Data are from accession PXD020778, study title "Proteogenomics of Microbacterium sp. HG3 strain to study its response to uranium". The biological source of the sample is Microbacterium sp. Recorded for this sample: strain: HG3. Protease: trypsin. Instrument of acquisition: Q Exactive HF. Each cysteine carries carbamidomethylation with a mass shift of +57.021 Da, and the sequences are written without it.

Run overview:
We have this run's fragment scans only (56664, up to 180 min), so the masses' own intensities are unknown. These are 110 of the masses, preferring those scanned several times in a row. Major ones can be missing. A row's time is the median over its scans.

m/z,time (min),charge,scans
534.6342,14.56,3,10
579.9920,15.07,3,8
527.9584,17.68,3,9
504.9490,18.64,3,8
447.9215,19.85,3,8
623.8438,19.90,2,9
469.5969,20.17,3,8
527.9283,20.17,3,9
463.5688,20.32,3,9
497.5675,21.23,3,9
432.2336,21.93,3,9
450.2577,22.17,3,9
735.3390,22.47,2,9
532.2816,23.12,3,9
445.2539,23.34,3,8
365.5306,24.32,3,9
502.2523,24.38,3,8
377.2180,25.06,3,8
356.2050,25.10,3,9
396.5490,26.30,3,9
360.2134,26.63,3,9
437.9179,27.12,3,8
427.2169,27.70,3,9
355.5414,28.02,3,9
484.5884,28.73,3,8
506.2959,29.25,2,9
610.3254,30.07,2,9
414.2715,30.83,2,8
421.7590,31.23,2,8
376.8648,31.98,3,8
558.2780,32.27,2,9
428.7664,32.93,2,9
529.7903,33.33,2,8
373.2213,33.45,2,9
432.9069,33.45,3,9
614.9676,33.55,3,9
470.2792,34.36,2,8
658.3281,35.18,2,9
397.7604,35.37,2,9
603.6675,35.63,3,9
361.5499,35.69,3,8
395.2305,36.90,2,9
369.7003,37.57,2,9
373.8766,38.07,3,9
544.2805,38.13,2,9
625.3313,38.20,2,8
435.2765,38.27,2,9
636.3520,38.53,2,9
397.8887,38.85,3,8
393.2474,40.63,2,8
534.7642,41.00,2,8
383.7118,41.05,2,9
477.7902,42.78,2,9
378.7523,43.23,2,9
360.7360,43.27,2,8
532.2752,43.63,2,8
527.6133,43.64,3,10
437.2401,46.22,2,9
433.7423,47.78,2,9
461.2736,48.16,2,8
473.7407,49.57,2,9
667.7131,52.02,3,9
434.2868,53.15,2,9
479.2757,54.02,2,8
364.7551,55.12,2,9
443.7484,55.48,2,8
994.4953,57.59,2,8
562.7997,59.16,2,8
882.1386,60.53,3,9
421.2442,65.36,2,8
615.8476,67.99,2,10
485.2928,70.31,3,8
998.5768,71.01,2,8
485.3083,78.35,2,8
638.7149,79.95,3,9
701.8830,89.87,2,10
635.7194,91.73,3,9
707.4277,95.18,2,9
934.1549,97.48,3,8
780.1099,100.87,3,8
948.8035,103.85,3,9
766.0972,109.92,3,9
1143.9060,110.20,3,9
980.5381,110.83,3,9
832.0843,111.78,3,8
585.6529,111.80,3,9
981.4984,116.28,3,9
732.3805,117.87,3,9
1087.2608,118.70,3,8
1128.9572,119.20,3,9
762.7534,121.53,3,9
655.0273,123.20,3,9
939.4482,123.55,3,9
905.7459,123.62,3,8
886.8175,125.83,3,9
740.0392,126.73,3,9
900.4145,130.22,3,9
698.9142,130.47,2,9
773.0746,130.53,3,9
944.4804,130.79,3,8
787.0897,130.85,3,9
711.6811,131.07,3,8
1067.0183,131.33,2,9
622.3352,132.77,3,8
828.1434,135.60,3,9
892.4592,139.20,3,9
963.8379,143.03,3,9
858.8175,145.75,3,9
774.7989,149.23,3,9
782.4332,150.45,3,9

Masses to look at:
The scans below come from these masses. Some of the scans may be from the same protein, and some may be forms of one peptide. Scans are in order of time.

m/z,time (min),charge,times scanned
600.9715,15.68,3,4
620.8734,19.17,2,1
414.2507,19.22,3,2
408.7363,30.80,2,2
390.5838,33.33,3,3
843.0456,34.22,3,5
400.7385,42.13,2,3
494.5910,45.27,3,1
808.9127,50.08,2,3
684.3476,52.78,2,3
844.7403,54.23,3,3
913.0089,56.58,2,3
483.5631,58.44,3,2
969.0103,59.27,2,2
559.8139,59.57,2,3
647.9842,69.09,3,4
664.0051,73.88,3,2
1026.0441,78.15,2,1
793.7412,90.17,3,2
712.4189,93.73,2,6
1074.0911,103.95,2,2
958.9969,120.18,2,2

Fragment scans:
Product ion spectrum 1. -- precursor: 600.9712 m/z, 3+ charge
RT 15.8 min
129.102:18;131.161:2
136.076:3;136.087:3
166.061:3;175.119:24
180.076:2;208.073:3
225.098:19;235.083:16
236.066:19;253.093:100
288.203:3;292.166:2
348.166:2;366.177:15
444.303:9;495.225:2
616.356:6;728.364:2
Peaks accounted for:
136.076 → imm Y
175.119 → y1
225.098 → a2
235.083 → b2-H2O
253.093 → b2
292.166 → int(YK)
348.166 → b3-H2O
366.177 → b3
444.303 → y3
495.225 → b4
616.356 → y5
728.364 → y6-NH3
ID: DHIEGNYKVEGDLRR
Confidence: highly likely
From: 30S ribosomal protein S13 (rpsM, A0ACD4B4K8, Microbacterium maritypicum)

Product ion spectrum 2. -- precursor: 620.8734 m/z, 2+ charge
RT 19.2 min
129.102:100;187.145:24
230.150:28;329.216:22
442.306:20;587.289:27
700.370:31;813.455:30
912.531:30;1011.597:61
Peaks accounted for:
230.150 → b2
329.216 → b3
587.289 → y6
700.370 → y7
813.455 → y8
912.531 → y9
1011.597 → y10
ID: TKVVIIGSGPNR
Confidence: highly likely
From: Carbamoyl phosphate synthase large chain (carB, A0AAJ5VEA5, Microbacterium maritypicum)

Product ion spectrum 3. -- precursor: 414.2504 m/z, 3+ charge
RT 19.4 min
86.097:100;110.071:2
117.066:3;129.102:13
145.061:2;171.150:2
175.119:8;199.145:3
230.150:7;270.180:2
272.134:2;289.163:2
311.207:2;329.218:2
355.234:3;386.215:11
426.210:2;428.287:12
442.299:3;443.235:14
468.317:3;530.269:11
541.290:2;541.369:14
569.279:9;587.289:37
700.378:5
The same neutral mass as scan 2, at another charge and at about the same time. Recurring here: that scan's b2, b3, y6 and y7.
Peaks accounted for:
86.097 → imm L/I
117.066 → int(GS-CO)
145.061 → int(GS)
171.150 → int(VV-CO)
175.119 → y1
199.145 → int(VV)
230.150 → b2
272.134 → y2-NH3
289.163 → y2
311.207 → b3-H2O
329.218 → b3
386.215 → y3
426.210 → y4-NH3
428.287 → b4
443.235 → y4
530.269 → y5
541.369 → b5
569.279 → y6-H2O
587.289 → y6
700.378 → y7
ID: TKVVIIGSGPNR
Confidence: almost certain
From: Carbamoyl phosphate synthase large chain (carB, A0AAJ5VEA5, Microbacterium maritypicum)

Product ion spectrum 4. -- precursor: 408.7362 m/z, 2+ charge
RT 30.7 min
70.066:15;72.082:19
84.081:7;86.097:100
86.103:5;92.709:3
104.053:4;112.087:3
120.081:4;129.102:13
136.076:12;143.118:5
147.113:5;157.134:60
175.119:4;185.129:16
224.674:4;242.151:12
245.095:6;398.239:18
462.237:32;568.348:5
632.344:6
Peaks accounted for:
70.066 → imm P
84.081 → imm K-NH3
86.097 → imm L/I
104.053 → imm M
129.102 → y1-H2O
147.113 → y1
157.134 → a2
185.129 → b2
242.151 → b3
245.095 → int(PM(+15.99))
398.239 → y4-CH4SO
462.237 → y4
568.348 → y6-CH4SO
632.344 → y6
ID: ALGIPM(+15.99)AK
Confidence: highly likely
From: Carbamoyl phosphate synthase large chain (carB, A0AAJ5VEA5, Microbacterium maritypicum)

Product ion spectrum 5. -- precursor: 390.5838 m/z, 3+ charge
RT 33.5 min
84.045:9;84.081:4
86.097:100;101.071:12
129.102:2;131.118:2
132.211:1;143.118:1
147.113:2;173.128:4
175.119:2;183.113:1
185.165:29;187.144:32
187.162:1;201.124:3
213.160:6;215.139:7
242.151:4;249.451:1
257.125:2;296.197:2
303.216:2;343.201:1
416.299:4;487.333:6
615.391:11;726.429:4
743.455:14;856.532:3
Peaks accounted for:
84.045 → imm Q-NH3
84.081 → imm K-NH3
86.097 → imm L/I
101.071 → imm Q
129.102 → y1-H2O
147.113 → y1
173.128 → int(VT-CO)
183.113 → int(VT-H2O)
185.165 → a2
187.144 → int(TL-CO)
201.124 → int(VT)
213.160 → b2
215.139 → int(TL)
242.151 → int(LQ)
257.125 → int(QQ)
296.197 → b3-H2O
303.216 → y2
343.201 → int(TLQ)
416.299 → y3
487.333 → y4
615.391 → y5
726.429 → y6-NH3
743.455 → y6
856.532 → y7
ID: IVTLQQALRK
Confidence: almost certain
From: Carbamoyl phosphate synthase large chain (carB, A0AAJ5VEA5, Microbacterium maritypicum)

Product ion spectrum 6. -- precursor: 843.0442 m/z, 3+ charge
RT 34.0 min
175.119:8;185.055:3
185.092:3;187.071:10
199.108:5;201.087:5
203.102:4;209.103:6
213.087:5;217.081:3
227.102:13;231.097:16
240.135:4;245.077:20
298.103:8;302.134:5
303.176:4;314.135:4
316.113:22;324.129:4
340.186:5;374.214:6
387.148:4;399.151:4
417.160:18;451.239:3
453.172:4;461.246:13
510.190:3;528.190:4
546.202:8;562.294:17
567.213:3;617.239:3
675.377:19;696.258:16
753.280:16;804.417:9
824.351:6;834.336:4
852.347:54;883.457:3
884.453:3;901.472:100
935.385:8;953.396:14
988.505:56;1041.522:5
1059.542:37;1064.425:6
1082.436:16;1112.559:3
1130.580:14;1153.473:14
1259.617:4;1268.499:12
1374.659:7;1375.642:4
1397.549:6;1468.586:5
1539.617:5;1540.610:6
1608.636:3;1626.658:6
Peaks accounted for:
175.119 → y1
185.092 → int(SP)
187.071 → int(AD)
199.108 → int(PE-CO)
201.087 → int(EA)
203.102 → int(TE-CO)
209.103 → b2
213.087 → int(TE-H2O)
217.081 → int(DE-CO)
227.102 → int(PE)
231.097 → int(TE)
245.077 → int(DE)
298.103 → int(ADE-H2O)
302.134 → int(TEA)
303.176 → y2
314.135 → int(SPE)
316.113 → int(ADE)
324.129 → b3
340.186 → int(PEL)
374.214 → y3
387.148 → int(ADEA)
417.160 → int(TEAD)
451.239 → y8 2+
453.172 → b4
461.246 → y4
510.190 → b5
562.294 → y5
567.213 → b6
675.377 → y6
696.258 → b7
753.280 → b8
804.417 → y7
824.351 → a9
834.336 → b9-H2O
852.347 → b9
883.457 → y8-H2O
884.453 → y8-NH3
901.472 → y8
935.385 → b10-H2O
953.396 → b10
988.505 → y9
1041.522 → y10-H2O
1059.542 → y10
1064.425 → b11-H2O
1082.436 → b11
1112.559 → y11-H2O
1130.580 → y11
1153.473 → b12
1259.617 → y12
1268.499 → b13
1374.659 → y13
1397.549 → b14
1468.586 → b15
1539.617 → b16
1540.610 → b16 isotope
1608.636 → b17-H2O
1626.658 → b17
ID: HADEGGEGVTEADEAASPELTSAQR
Confidence: almost certain

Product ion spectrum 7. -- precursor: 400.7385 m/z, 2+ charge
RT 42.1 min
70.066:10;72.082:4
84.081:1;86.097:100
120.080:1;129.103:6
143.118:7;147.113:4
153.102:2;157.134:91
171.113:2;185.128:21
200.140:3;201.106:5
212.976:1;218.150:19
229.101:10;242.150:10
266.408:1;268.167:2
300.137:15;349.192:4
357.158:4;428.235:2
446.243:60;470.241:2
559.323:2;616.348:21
Against scan 4, the neutral mass is about 16.00 Da lighter. The peaks in common include scan 4's b2, b3 and y1. Shifted by that mass: that scan's y4 to 446.243, y6 to 616.348.
Peaks accounted for:
70.066 → imm P
84.081 → imm K-NH3
86.097 → imm L/I
129.103 → y1-H2O
143.118 → int(LG-CO)
147.113 → y1
157.134 → a2
171.113 → int(LG)
185.128 → b2
200.140 → y2-H2O
201.106 → int(PM-CO)
218.150 → y2
229.101 → int(PM)
242.150 → b3
268.167 → int(GIP)
300.137 → int(PMA)
349.192 → y3
428.235 → y4-H2O
446.243 → y4
559.323 → y5
616.348 → y6
ID: ALGIPMAK
Confidence: almost certain
From: Carbamoyl phosphate synthase large chain (carB, A0AAJ5VEA5, Microbacterium maritypicum)

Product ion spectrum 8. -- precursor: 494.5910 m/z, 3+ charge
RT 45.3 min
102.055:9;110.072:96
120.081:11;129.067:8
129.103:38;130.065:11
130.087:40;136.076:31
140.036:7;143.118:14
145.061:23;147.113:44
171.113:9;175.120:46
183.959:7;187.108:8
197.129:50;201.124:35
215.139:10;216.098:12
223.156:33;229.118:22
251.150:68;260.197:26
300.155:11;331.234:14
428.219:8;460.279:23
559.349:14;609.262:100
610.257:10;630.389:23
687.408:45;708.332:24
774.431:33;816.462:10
Peaks accounted for:
102.055 → imm E
110.072 → imm H
129.067 → int(GA)
129.103 → y1-H2O
130.087 → y1-NH3
143.118 → int(AV-CO)
145.061 → int(SG)
147.113 → y1
171.113 → int(AV)
187.108 → int(VS)
201.124 → int(VE-CO)
216.098 → int(SGA)
223.156 → a2
229.118 → int(VE)
251.150 → b2
260.197 → y2
300.155 → int(LAD)
331.234 → y3
460.279 → y4
559.349 → y5
609.262 → b6
630.389 → y6
687.408 → y7
708.332 → b7
774.431 → y8
ID: HLADGDVSGAVEALK
Confidence: almost certain

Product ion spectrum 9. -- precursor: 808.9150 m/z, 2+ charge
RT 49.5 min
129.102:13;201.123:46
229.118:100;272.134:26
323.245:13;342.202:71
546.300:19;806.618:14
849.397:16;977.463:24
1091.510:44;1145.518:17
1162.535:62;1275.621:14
Peaks accounted for:
201.123 → a2
229.118 → b2
272.134 → y2-NH3
342.202 → b3
546.300 → y5
849.397 → y8
977.463 → y10
1091.510 → y11
1145.518 → y12-NH3
1162.535 → y12
1275.621 → y13
ID: DIIIANGASTDSGINR
Confidence: highly likely
From: Purine-nucleoside phosphorylase (deoD, A0ACD4B787, Microbacterium maritypicum)

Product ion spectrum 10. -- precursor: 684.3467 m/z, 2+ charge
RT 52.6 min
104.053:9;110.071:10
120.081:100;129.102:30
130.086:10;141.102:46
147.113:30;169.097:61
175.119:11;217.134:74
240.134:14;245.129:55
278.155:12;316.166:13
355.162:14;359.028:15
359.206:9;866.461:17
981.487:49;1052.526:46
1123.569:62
Peaks accounted for:
104.053 → imm M
120.081 → imm F
129.102 → y1-H2O
130.086 → y1-NH3
141.102 → int(PA-CO)
147.113 → y1
169.097 → int(PA)
217.134 → a2
240.134 → int(PAA)
245.129 → b2
278.155 → y2
316.166 → b3
355.162 → int(PAAD)
866.461 → y8
981.487 → y9
1052.526 → y10
1123.569 → y11
ID: FPAADATLTTTMK
Confidence: almost certain
From: Carbamoyl phosphate synthase large chain (carB, A0AAJ5VEA5, Microbacterium maritypicum)

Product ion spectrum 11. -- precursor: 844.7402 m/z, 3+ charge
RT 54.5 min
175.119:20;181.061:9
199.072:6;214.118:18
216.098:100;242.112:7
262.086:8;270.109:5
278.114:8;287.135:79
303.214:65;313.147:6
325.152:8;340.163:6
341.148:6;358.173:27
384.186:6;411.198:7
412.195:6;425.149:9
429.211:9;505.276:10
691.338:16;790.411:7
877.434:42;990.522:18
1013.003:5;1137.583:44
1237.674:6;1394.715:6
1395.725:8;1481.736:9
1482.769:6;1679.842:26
Peaks accounted for:
175.119 → y1
199.072 → b2-NH3
214.118 → int(AAA)
216.098 → b2
262.086 → int(GGM(+15.99))
270.109 → b3-NH3
278.114 → int(YGG)
287.135 → b3
303.214 → y2
340.163 → b4-H2O
341.148 → b4-NH3
358.173 → b4
411.198 → b5-H2O
425.149 → int(YGGM(+15.99))
429.211 → b5
505.276 → y4
691.338 → y6
790.411 → y7
877.434 → y8
990.522 → y9
1137.583 → y10
1394.715 → y13
1395.725 → y13 isotope
1481.736 → y14
1679.842 → y16
ID: SQAAAYGGM(+15.99)PTSGTVFISVADSDKR
Confidence: almost certain
From: Carbamoyl phosphate synthase large chain (carB, A0AAJ5VEA5, Microbacterium maritypicum)

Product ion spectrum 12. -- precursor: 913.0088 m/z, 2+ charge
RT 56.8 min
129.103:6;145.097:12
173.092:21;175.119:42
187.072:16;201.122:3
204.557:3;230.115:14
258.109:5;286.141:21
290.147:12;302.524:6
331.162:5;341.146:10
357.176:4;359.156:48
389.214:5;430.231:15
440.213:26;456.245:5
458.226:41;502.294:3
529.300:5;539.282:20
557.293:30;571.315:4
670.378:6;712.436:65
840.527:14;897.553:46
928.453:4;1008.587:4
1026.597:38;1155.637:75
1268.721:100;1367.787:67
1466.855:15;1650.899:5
Peaks accounted for:
145.097 → a2
173.092 → b2
175.119 → y1
187.072 → int(GE)
230.115 → b3
258.109 → int(AGE)
286.141 → int(GEV)
290.147 → y2
331.162 → a4
341.146 → b4-H2O
357.176 → int(AGEV)
359.156 → b4
389.214 → y3
430.231 → a5
440.213 → b5-H2O
458.226 → b5
502.294 → y4
529.300 → a6
539.282 → b6-H2O
557.293 → b6
670.378 → b7
712.436 → y6
840.527 → y7
897.553 → y8
928.453 → b9
1008.587 → y9-H2O
1026.597 → y9
1155.637 → y10
1268.721 → y11
1367.787 → y12
1466.855 → y13
1650.899 → b16
ID: TAGEVVIEEGKPLLVDR
Confidence: almost certain
From: Carbamoyl phosphate synthase large chain (carB, A0AAJ5VEA5, Microbacterium maritypicum)

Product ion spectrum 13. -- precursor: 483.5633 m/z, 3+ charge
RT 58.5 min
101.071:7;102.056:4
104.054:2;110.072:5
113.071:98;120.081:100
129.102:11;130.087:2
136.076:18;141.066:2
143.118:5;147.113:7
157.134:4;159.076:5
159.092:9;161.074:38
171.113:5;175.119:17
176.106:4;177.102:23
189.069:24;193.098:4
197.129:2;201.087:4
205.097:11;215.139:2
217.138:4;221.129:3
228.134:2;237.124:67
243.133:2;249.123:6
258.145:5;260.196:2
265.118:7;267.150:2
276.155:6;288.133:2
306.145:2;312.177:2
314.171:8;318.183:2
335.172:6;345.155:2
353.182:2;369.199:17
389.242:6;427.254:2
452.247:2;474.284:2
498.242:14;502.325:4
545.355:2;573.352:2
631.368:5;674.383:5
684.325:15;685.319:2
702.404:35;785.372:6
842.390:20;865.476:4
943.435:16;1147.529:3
Peaks accounted for:
102.056 → imm E
104.054 → imm M
110.072 → imm H
120.081 → imm F
141.066 → int(TG-H2O)
143.118 → int(LG-CO)
159.076 → int(TG)
159.092 → imm W
161.074 → a2
171.113 → int(LG)
175.119 → y1
177.102 → int(GF-CO)
189.069 → b2
205.097 → int(GF)
221.129 → int(FT-CO)
249.123 → int(FT)
288.133 → int(TW)
306.145 → int(GFT)
312.177 → y2
318.183 → int(LGF)
345.155 → int(GTW)
369.199 → y3
498.242 → y4
684.325 → y5
785.372 → y6
842.390 → y7
943.435 → y8
1147.529 → y10
ID: GMLGFTGTWEGHR
Confidence: almost certain
From: Purine-nucleoside phosphorylase (deoD, A0ACD4B787, Microbacterium maritypicum)

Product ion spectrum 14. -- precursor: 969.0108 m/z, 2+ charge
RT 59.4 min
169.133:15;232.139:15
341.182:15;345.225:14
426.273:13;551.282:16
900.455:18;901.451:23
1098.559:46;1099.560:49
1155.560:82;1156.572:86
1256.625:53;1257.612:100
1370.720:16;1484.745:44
Peaks accounted for:
232.139 → y2
341.182 → int(SGPV)
345.225 → y3
551.282 → b6-NH3
900.455 → y9
1098.559 → y11
1099.560 → y11 isotope
1256.625 → y13
ID: ISGPVNLTGPTPASANDIGR
Confidence: highly likely

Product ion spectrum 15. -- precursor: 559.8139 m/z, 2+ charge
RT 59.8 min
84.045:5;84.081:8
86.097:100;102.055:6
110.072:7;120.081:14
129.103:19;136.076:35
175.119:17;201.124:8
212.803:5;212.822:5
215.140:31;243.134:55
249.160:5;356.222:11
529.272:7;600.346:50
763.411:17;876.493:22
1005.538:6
Peaks accounted for:
84.045 → imm E-H2O
86.097 → imm L/I
102.055 → imm E
136.076 → imm Y
175.119 → y1
201.124 → int(LS)
215.140 → a2
243.134 → b2
356.222 → b3
600.346 → y5
763.411 → y6
876.493 → y7
1005.538 → y8
ID: IELYPLSQR
Confidence: almost certain

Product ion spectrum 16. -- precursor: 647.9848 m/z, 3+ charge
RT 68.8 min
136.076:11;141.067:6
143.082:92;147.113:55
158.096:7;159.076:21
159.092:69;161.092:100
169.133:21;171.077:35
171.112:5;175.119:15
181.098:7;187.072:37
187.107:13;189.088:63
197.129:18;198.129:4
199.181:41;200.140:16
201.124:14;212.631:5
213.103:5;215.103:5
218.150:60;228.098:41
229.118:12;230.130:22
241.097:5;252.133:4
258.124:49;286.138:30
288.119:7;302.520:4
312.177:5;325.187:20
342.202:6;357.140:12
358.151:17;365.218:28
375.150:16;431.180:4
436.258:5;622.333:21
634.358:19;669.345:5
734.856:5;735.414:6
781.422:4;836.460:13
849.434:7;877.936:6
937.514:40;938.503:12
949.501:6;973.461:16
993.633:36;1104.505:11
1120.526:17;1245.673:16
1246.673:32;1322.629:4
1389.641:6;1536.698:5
Peaks accounted for:
147.113 → y1
161.092 → a2
171.077 → b2-H2O
189.088 → b2
200.140 → y2-H2O
201.124 → y2-NH3
218.150 → y2
228.098 → b3-H2O
286.138 → int(GEV)
288.119 → int(TGE)
357.140 → b4-H2O
365.218 → y3
375.150 → b4
436.258 → y4
634.358 → y6
669.345 → y12 2+
734.856 → y13 2+
781.422 → y7
ID: STGEVMGIDRDFPTAFAK
Confidence: about even
Not ruled out: STGEVMGLDRDFPTAFAK (about even)
From: Carbamoyl phosphate synthase large chain (carB, A0AAJ5VEA5, Microbacterium maritypicum)

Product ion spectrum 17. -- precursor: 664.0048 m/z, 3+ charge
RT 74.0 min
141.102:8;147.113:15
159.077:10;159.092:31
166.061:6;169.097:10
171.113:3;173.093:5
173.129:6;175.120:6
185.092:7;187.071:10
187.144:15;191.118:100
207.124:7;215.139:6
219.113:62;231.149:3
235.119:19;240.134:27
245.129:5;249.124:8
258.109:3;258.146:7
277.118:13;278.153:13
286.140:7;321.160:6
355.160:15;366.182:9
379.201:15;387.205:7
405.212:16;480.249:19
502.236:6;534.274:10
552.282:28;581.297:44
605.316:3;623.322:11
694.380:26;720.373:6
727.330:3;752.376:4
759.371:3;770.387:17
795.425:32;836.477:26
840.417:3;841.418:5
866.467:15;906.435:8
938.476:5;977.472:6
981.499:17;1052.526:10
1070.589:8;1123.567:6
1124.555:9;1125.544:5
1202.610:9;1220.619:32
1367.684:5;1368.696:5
Relative to scan 10, this peptide measures about 622.31 Da heavier. Recurring here: scan 10's y1, y2, y8, y9, y10 and y11. Moved by the same mass: that scan's b3 to 938.476 (b8 here).
Peaks accounted for:
141.102 → int(PA-CO)
147.113 → y1
159.077 → int(AD-CO)
169.097 → int(PA)
173.093 → int(AT)
187.071 → int(AD)
187.144 → int(TL-CO)
191.118 → a2
215.139 → int(TL)
219.113 → b2
240.134 → int(PAA)
245.129 → int(FP)
249.124 → int(FE-CO)
258.109 → int(AAD)
258.146 → int(EK)
277.118 → int(FE)
278.153 → y2
355.160 → int(PAAD)
366.182 → b3
379.201 → y3
387.205 → int(FPAA)
405.212 → int(FEK)
480.249 → y4
552.282 → int(FEKF)
581.297 → y5
623.322 → b5
694.380 → y6
752.376 → b6-H2O
770.387 → b6
795.425 → y7
866.467 → y8
938.476 → b8
981.499 → y9
1052.526 → y10
1123.567 → y11
1202.610 → y12-H2O
1220.619 → y12
1367.684 → y13
1368.696 → y13 isotope
ID: FAFEKFPAADATLTTTMK
Confidence: almost certain
From: Carbamoyl phosphate synthase large chain (carB, A0AAJ5VEA5, Microbacterium maritypicum)

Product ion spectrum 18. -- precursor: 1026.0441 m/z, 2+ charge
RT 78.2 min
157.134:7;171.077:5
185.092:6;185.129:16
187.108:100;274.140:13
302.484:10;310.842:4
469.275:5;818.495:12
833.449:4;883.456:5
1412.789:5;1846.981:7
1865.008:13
Peaks accounted for:
157.134 → a2
185.092 → int(SP)
185.129 → b2
187.108 → y2
274.140 → y3
469.275 → b5
818.495 → b8
1412.789 → b14
1846.981 → b18-H2O
ID: AIVNAVLHPGPELTTYTSPA
Confidence: highly likely

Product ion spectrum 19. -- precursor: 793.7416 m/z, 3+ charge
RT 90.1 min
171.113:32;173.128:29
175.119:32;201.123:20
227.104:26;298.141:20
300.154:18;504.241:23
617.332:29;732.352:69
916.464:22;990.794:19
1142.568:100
Peaks accounted for:
171.113 → b2
175.119 → y1
227.104 → int(PE)
298.141 → int(PEA)
300.154 → b3
504.241 → y4
732.352 → y6
1142.568 → y10
ID: GIEAAGYTILGTSPEAIDLAEER picked at isotope +3
Confidence: highly likely
From: a variant or close relative of Carbamoyl phosphate synthase large chain (carB, A0AAJ5VEA5, Microbacterium maritypicum)

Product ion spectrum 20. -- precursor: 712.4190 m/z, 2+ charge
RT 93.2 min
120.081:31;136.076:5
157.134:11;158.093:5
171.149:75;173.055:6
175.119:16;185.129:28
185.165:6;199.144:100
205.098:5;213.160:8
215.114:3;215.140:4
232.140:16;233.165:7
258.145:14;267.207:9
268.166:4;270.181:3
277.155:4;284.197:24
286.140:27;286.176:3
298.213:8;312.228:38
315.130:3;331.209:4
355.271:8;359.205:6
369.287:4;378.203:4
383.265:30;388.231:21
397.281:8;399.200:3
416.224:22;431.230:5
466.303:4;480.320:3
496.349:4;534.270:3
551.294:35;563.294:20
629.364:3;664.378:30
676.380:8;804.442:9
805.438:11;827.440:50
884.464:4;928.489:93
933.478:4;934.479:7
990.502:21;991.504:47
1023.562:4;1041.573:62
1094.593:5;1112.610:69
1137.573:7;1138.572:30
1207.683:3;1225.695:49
Peaks accounted for:
136.076 → imm Y
157.134 → int(IA-CO)
158.093 → y1-NH3
171.149 → a2
175.119 → y1
185.129 → int(IA)
185.165 → int(VI-CO)
199.144 → b2
213.160 → int(VI)
215.114 → y2-NH3
215.140 → int(LT)
232.140 → y2
268.166 → int(ALT-H2O)
277.155 → int(YI)
284.197 → int(VIA)
286.176 → int(ALT)
298.213 → int(IAL)
312.228 → b3
331.209 → y3
355.271 → a4
378.203 → int(LTY)
383.265 → b4
388.231 → y4
397.281 → int(VIAL)
496.349 → b5
534.270 → y5-NH3
551.294 → y5
664.378 → y6
827.440 → y7
928.489 → y8
1023.562 → y9-H2O
1041.573 → y9
1094.593 → y10-H2O
1112.610 → y10
1207.683 → y11-H2O
1225.695 → y11
ID: VVIALTYIYGVGR
Confidence: almost certain
From: 30S ribosomal protein S13 (rpsM, A0ACD4B4K8, Microbacterium maritypicum)
Likely also present: DGLFGEQIFGPSR/2 at m/z 711.85, with b2 173.055, b3 286.140, y3 359.205, y4 416.224, y5 563.294, y6 676.380, y7 804.442, y8 933.478, y9 990.502, y10 1137.573

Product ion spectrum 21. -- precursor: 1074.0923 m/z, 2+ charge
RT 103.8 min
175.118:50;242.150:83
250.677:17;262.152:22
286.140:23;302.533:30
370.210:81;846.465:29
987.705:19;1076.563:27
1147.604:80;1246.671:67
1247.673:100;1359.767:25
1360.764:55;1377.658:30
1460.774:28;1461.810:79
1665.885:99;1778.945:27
Peaks accounted for:
175.118 → y1
242.150 → b2
262.152 → y2
370.210 → b3
846.465 → y8
1076.563 → y10
1147.604 → y11
1246.671 → y12
1247.673 → y12 isotope
1359.767 → y13
1460.774 → y14
ID: LQQLGFTIVATEGTAEILSR
Confidence: almost certain
From: Carbamoyl phosphate synthase large chain (carB, A0AAJ5VEA5, Microbacterium maritypicum)

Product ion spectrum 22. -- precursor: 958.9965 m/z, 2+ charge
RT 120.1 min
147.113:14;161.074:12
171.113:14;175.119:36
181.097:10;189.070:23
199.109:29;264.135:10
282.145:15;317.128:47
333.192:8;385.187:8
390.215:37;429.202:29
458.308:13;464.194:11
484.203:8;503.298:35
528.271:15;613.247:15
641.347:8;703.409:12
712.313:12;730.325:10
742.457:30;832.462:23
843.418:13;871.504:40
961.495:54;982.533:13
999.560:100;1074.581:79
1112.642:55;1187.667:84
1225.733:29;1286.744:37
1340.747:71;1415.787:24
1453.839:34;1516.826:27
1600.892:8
Peaks accounted for:
147.113 → y1
171.113 → int(LG)
181.097 → int(PT-H2O)
199.109 → int(PT)
333.192 → y2
390.215 → y3
484.203 → b5-H2O
503.298 → y4
528.271 → int(PTTEV)
613.247 → b6-H2O
641.347 → int(PTTEVL)
703.409 → y6
712.313 → b7-H2O
730.325 → b7
832.462 → y7
843.418 → b8
961.495 → y8
1074.581 → y9
1187.667 → y10
1286.744 → y11
1415.787 → y12
1516.826 → y13
ID: DSPTTEVLLEESILGWK
Confidence: almost certain
From: Carbamoyl phosphate synthase large chain (carB, A0AAJ5VEA5, Microbacterium maritypicum)
Likely also present: GMQFLDLIQEGNLGLIR/2 at m/z 959.02, with y1 175.119, b2 189.070, b3 317.128, y4 458.308, b4 464.194, y7 742.457, y8 871.504, y9 999.560, y10 1112.642, y11 1225.733, y12 1340.747, y13 1453.839

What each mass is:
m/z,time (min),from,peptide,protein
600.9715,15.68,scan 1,DHIEGNYKVEGDLRR,rpsM
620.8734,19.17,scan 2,TKVVIIGSGPNR,carB
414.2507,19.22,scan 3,TKVVIIGSGPNR,carB
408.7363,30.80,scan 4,ALGIPM(+15.99)AK,carB
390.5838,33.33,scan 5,IVTLQQALRK,carB
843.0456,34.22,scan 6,HADEGGEGVTEADEAASPELTSAQR,-
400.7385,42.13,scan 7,ALGIPMAK,carB
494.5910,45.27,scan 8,HLADGDVSGAVEALK,-
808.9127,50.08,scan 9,DIIIANGASTDSGINR,deoD
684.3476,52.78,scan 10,FPAADATLTTTMK,carB
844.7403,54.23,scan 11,SQAAAYGGM(+15.99)PTSGTVFISVADSDKR,carB
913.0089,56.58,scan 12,TAGEVVIEEGKPLLVDR,carB
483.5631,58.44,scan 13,GMLGFTGTWEGHR,deoD
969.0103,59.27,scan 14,ISGPVNLTGPTPASANDIGR,-
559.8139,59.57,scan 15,IELYPLSQR,-
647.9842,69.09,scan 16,STGEVMGIDRDFPTAFAK (I or L uncertain),carB
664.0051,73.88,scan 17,FAFEKFPAADATLTTTMK,carB
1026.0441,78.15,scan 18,AIVNAVLHPGPELTTYTSPA,-
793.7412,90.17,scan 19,GIEAAGYTILGTSPEAIDLAEER picked at isotope +3,a variant or close relative of carB
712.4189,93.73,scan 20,VVIALTYIYGVGR,rpsM
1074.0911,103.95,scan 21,LQQLGFTIVATEGTAEILSR,carB
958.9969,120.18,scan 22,DSPTTEVLLEESILGWK,carB

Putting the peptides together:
- Scans 1 and 20: 2 peptides of 30S ribosomal protein S13 (rpsM, A0ACD4B4K8, Microbacterium maritypicum). These scans cover residues 15-27 and 58-72 of its 124 residues.
- Scans 2, 3, 4, 5, 7, 10, 11, 12, 16, 17, 19, 21 and 22: 11 peptides of Carbamoyl phosphate synthase large chain (carB, A0AAJ5VEA5, Microbacterium maritypicum) or of its close relatives.
- Scans 9 and 13: 2 peptides of Purine-nucleoside phosphorylase (deoD, A0ACD4B787, Microbacterium maritypicum). These scans cover residues 44-56 and 102-117 of its 236 residues.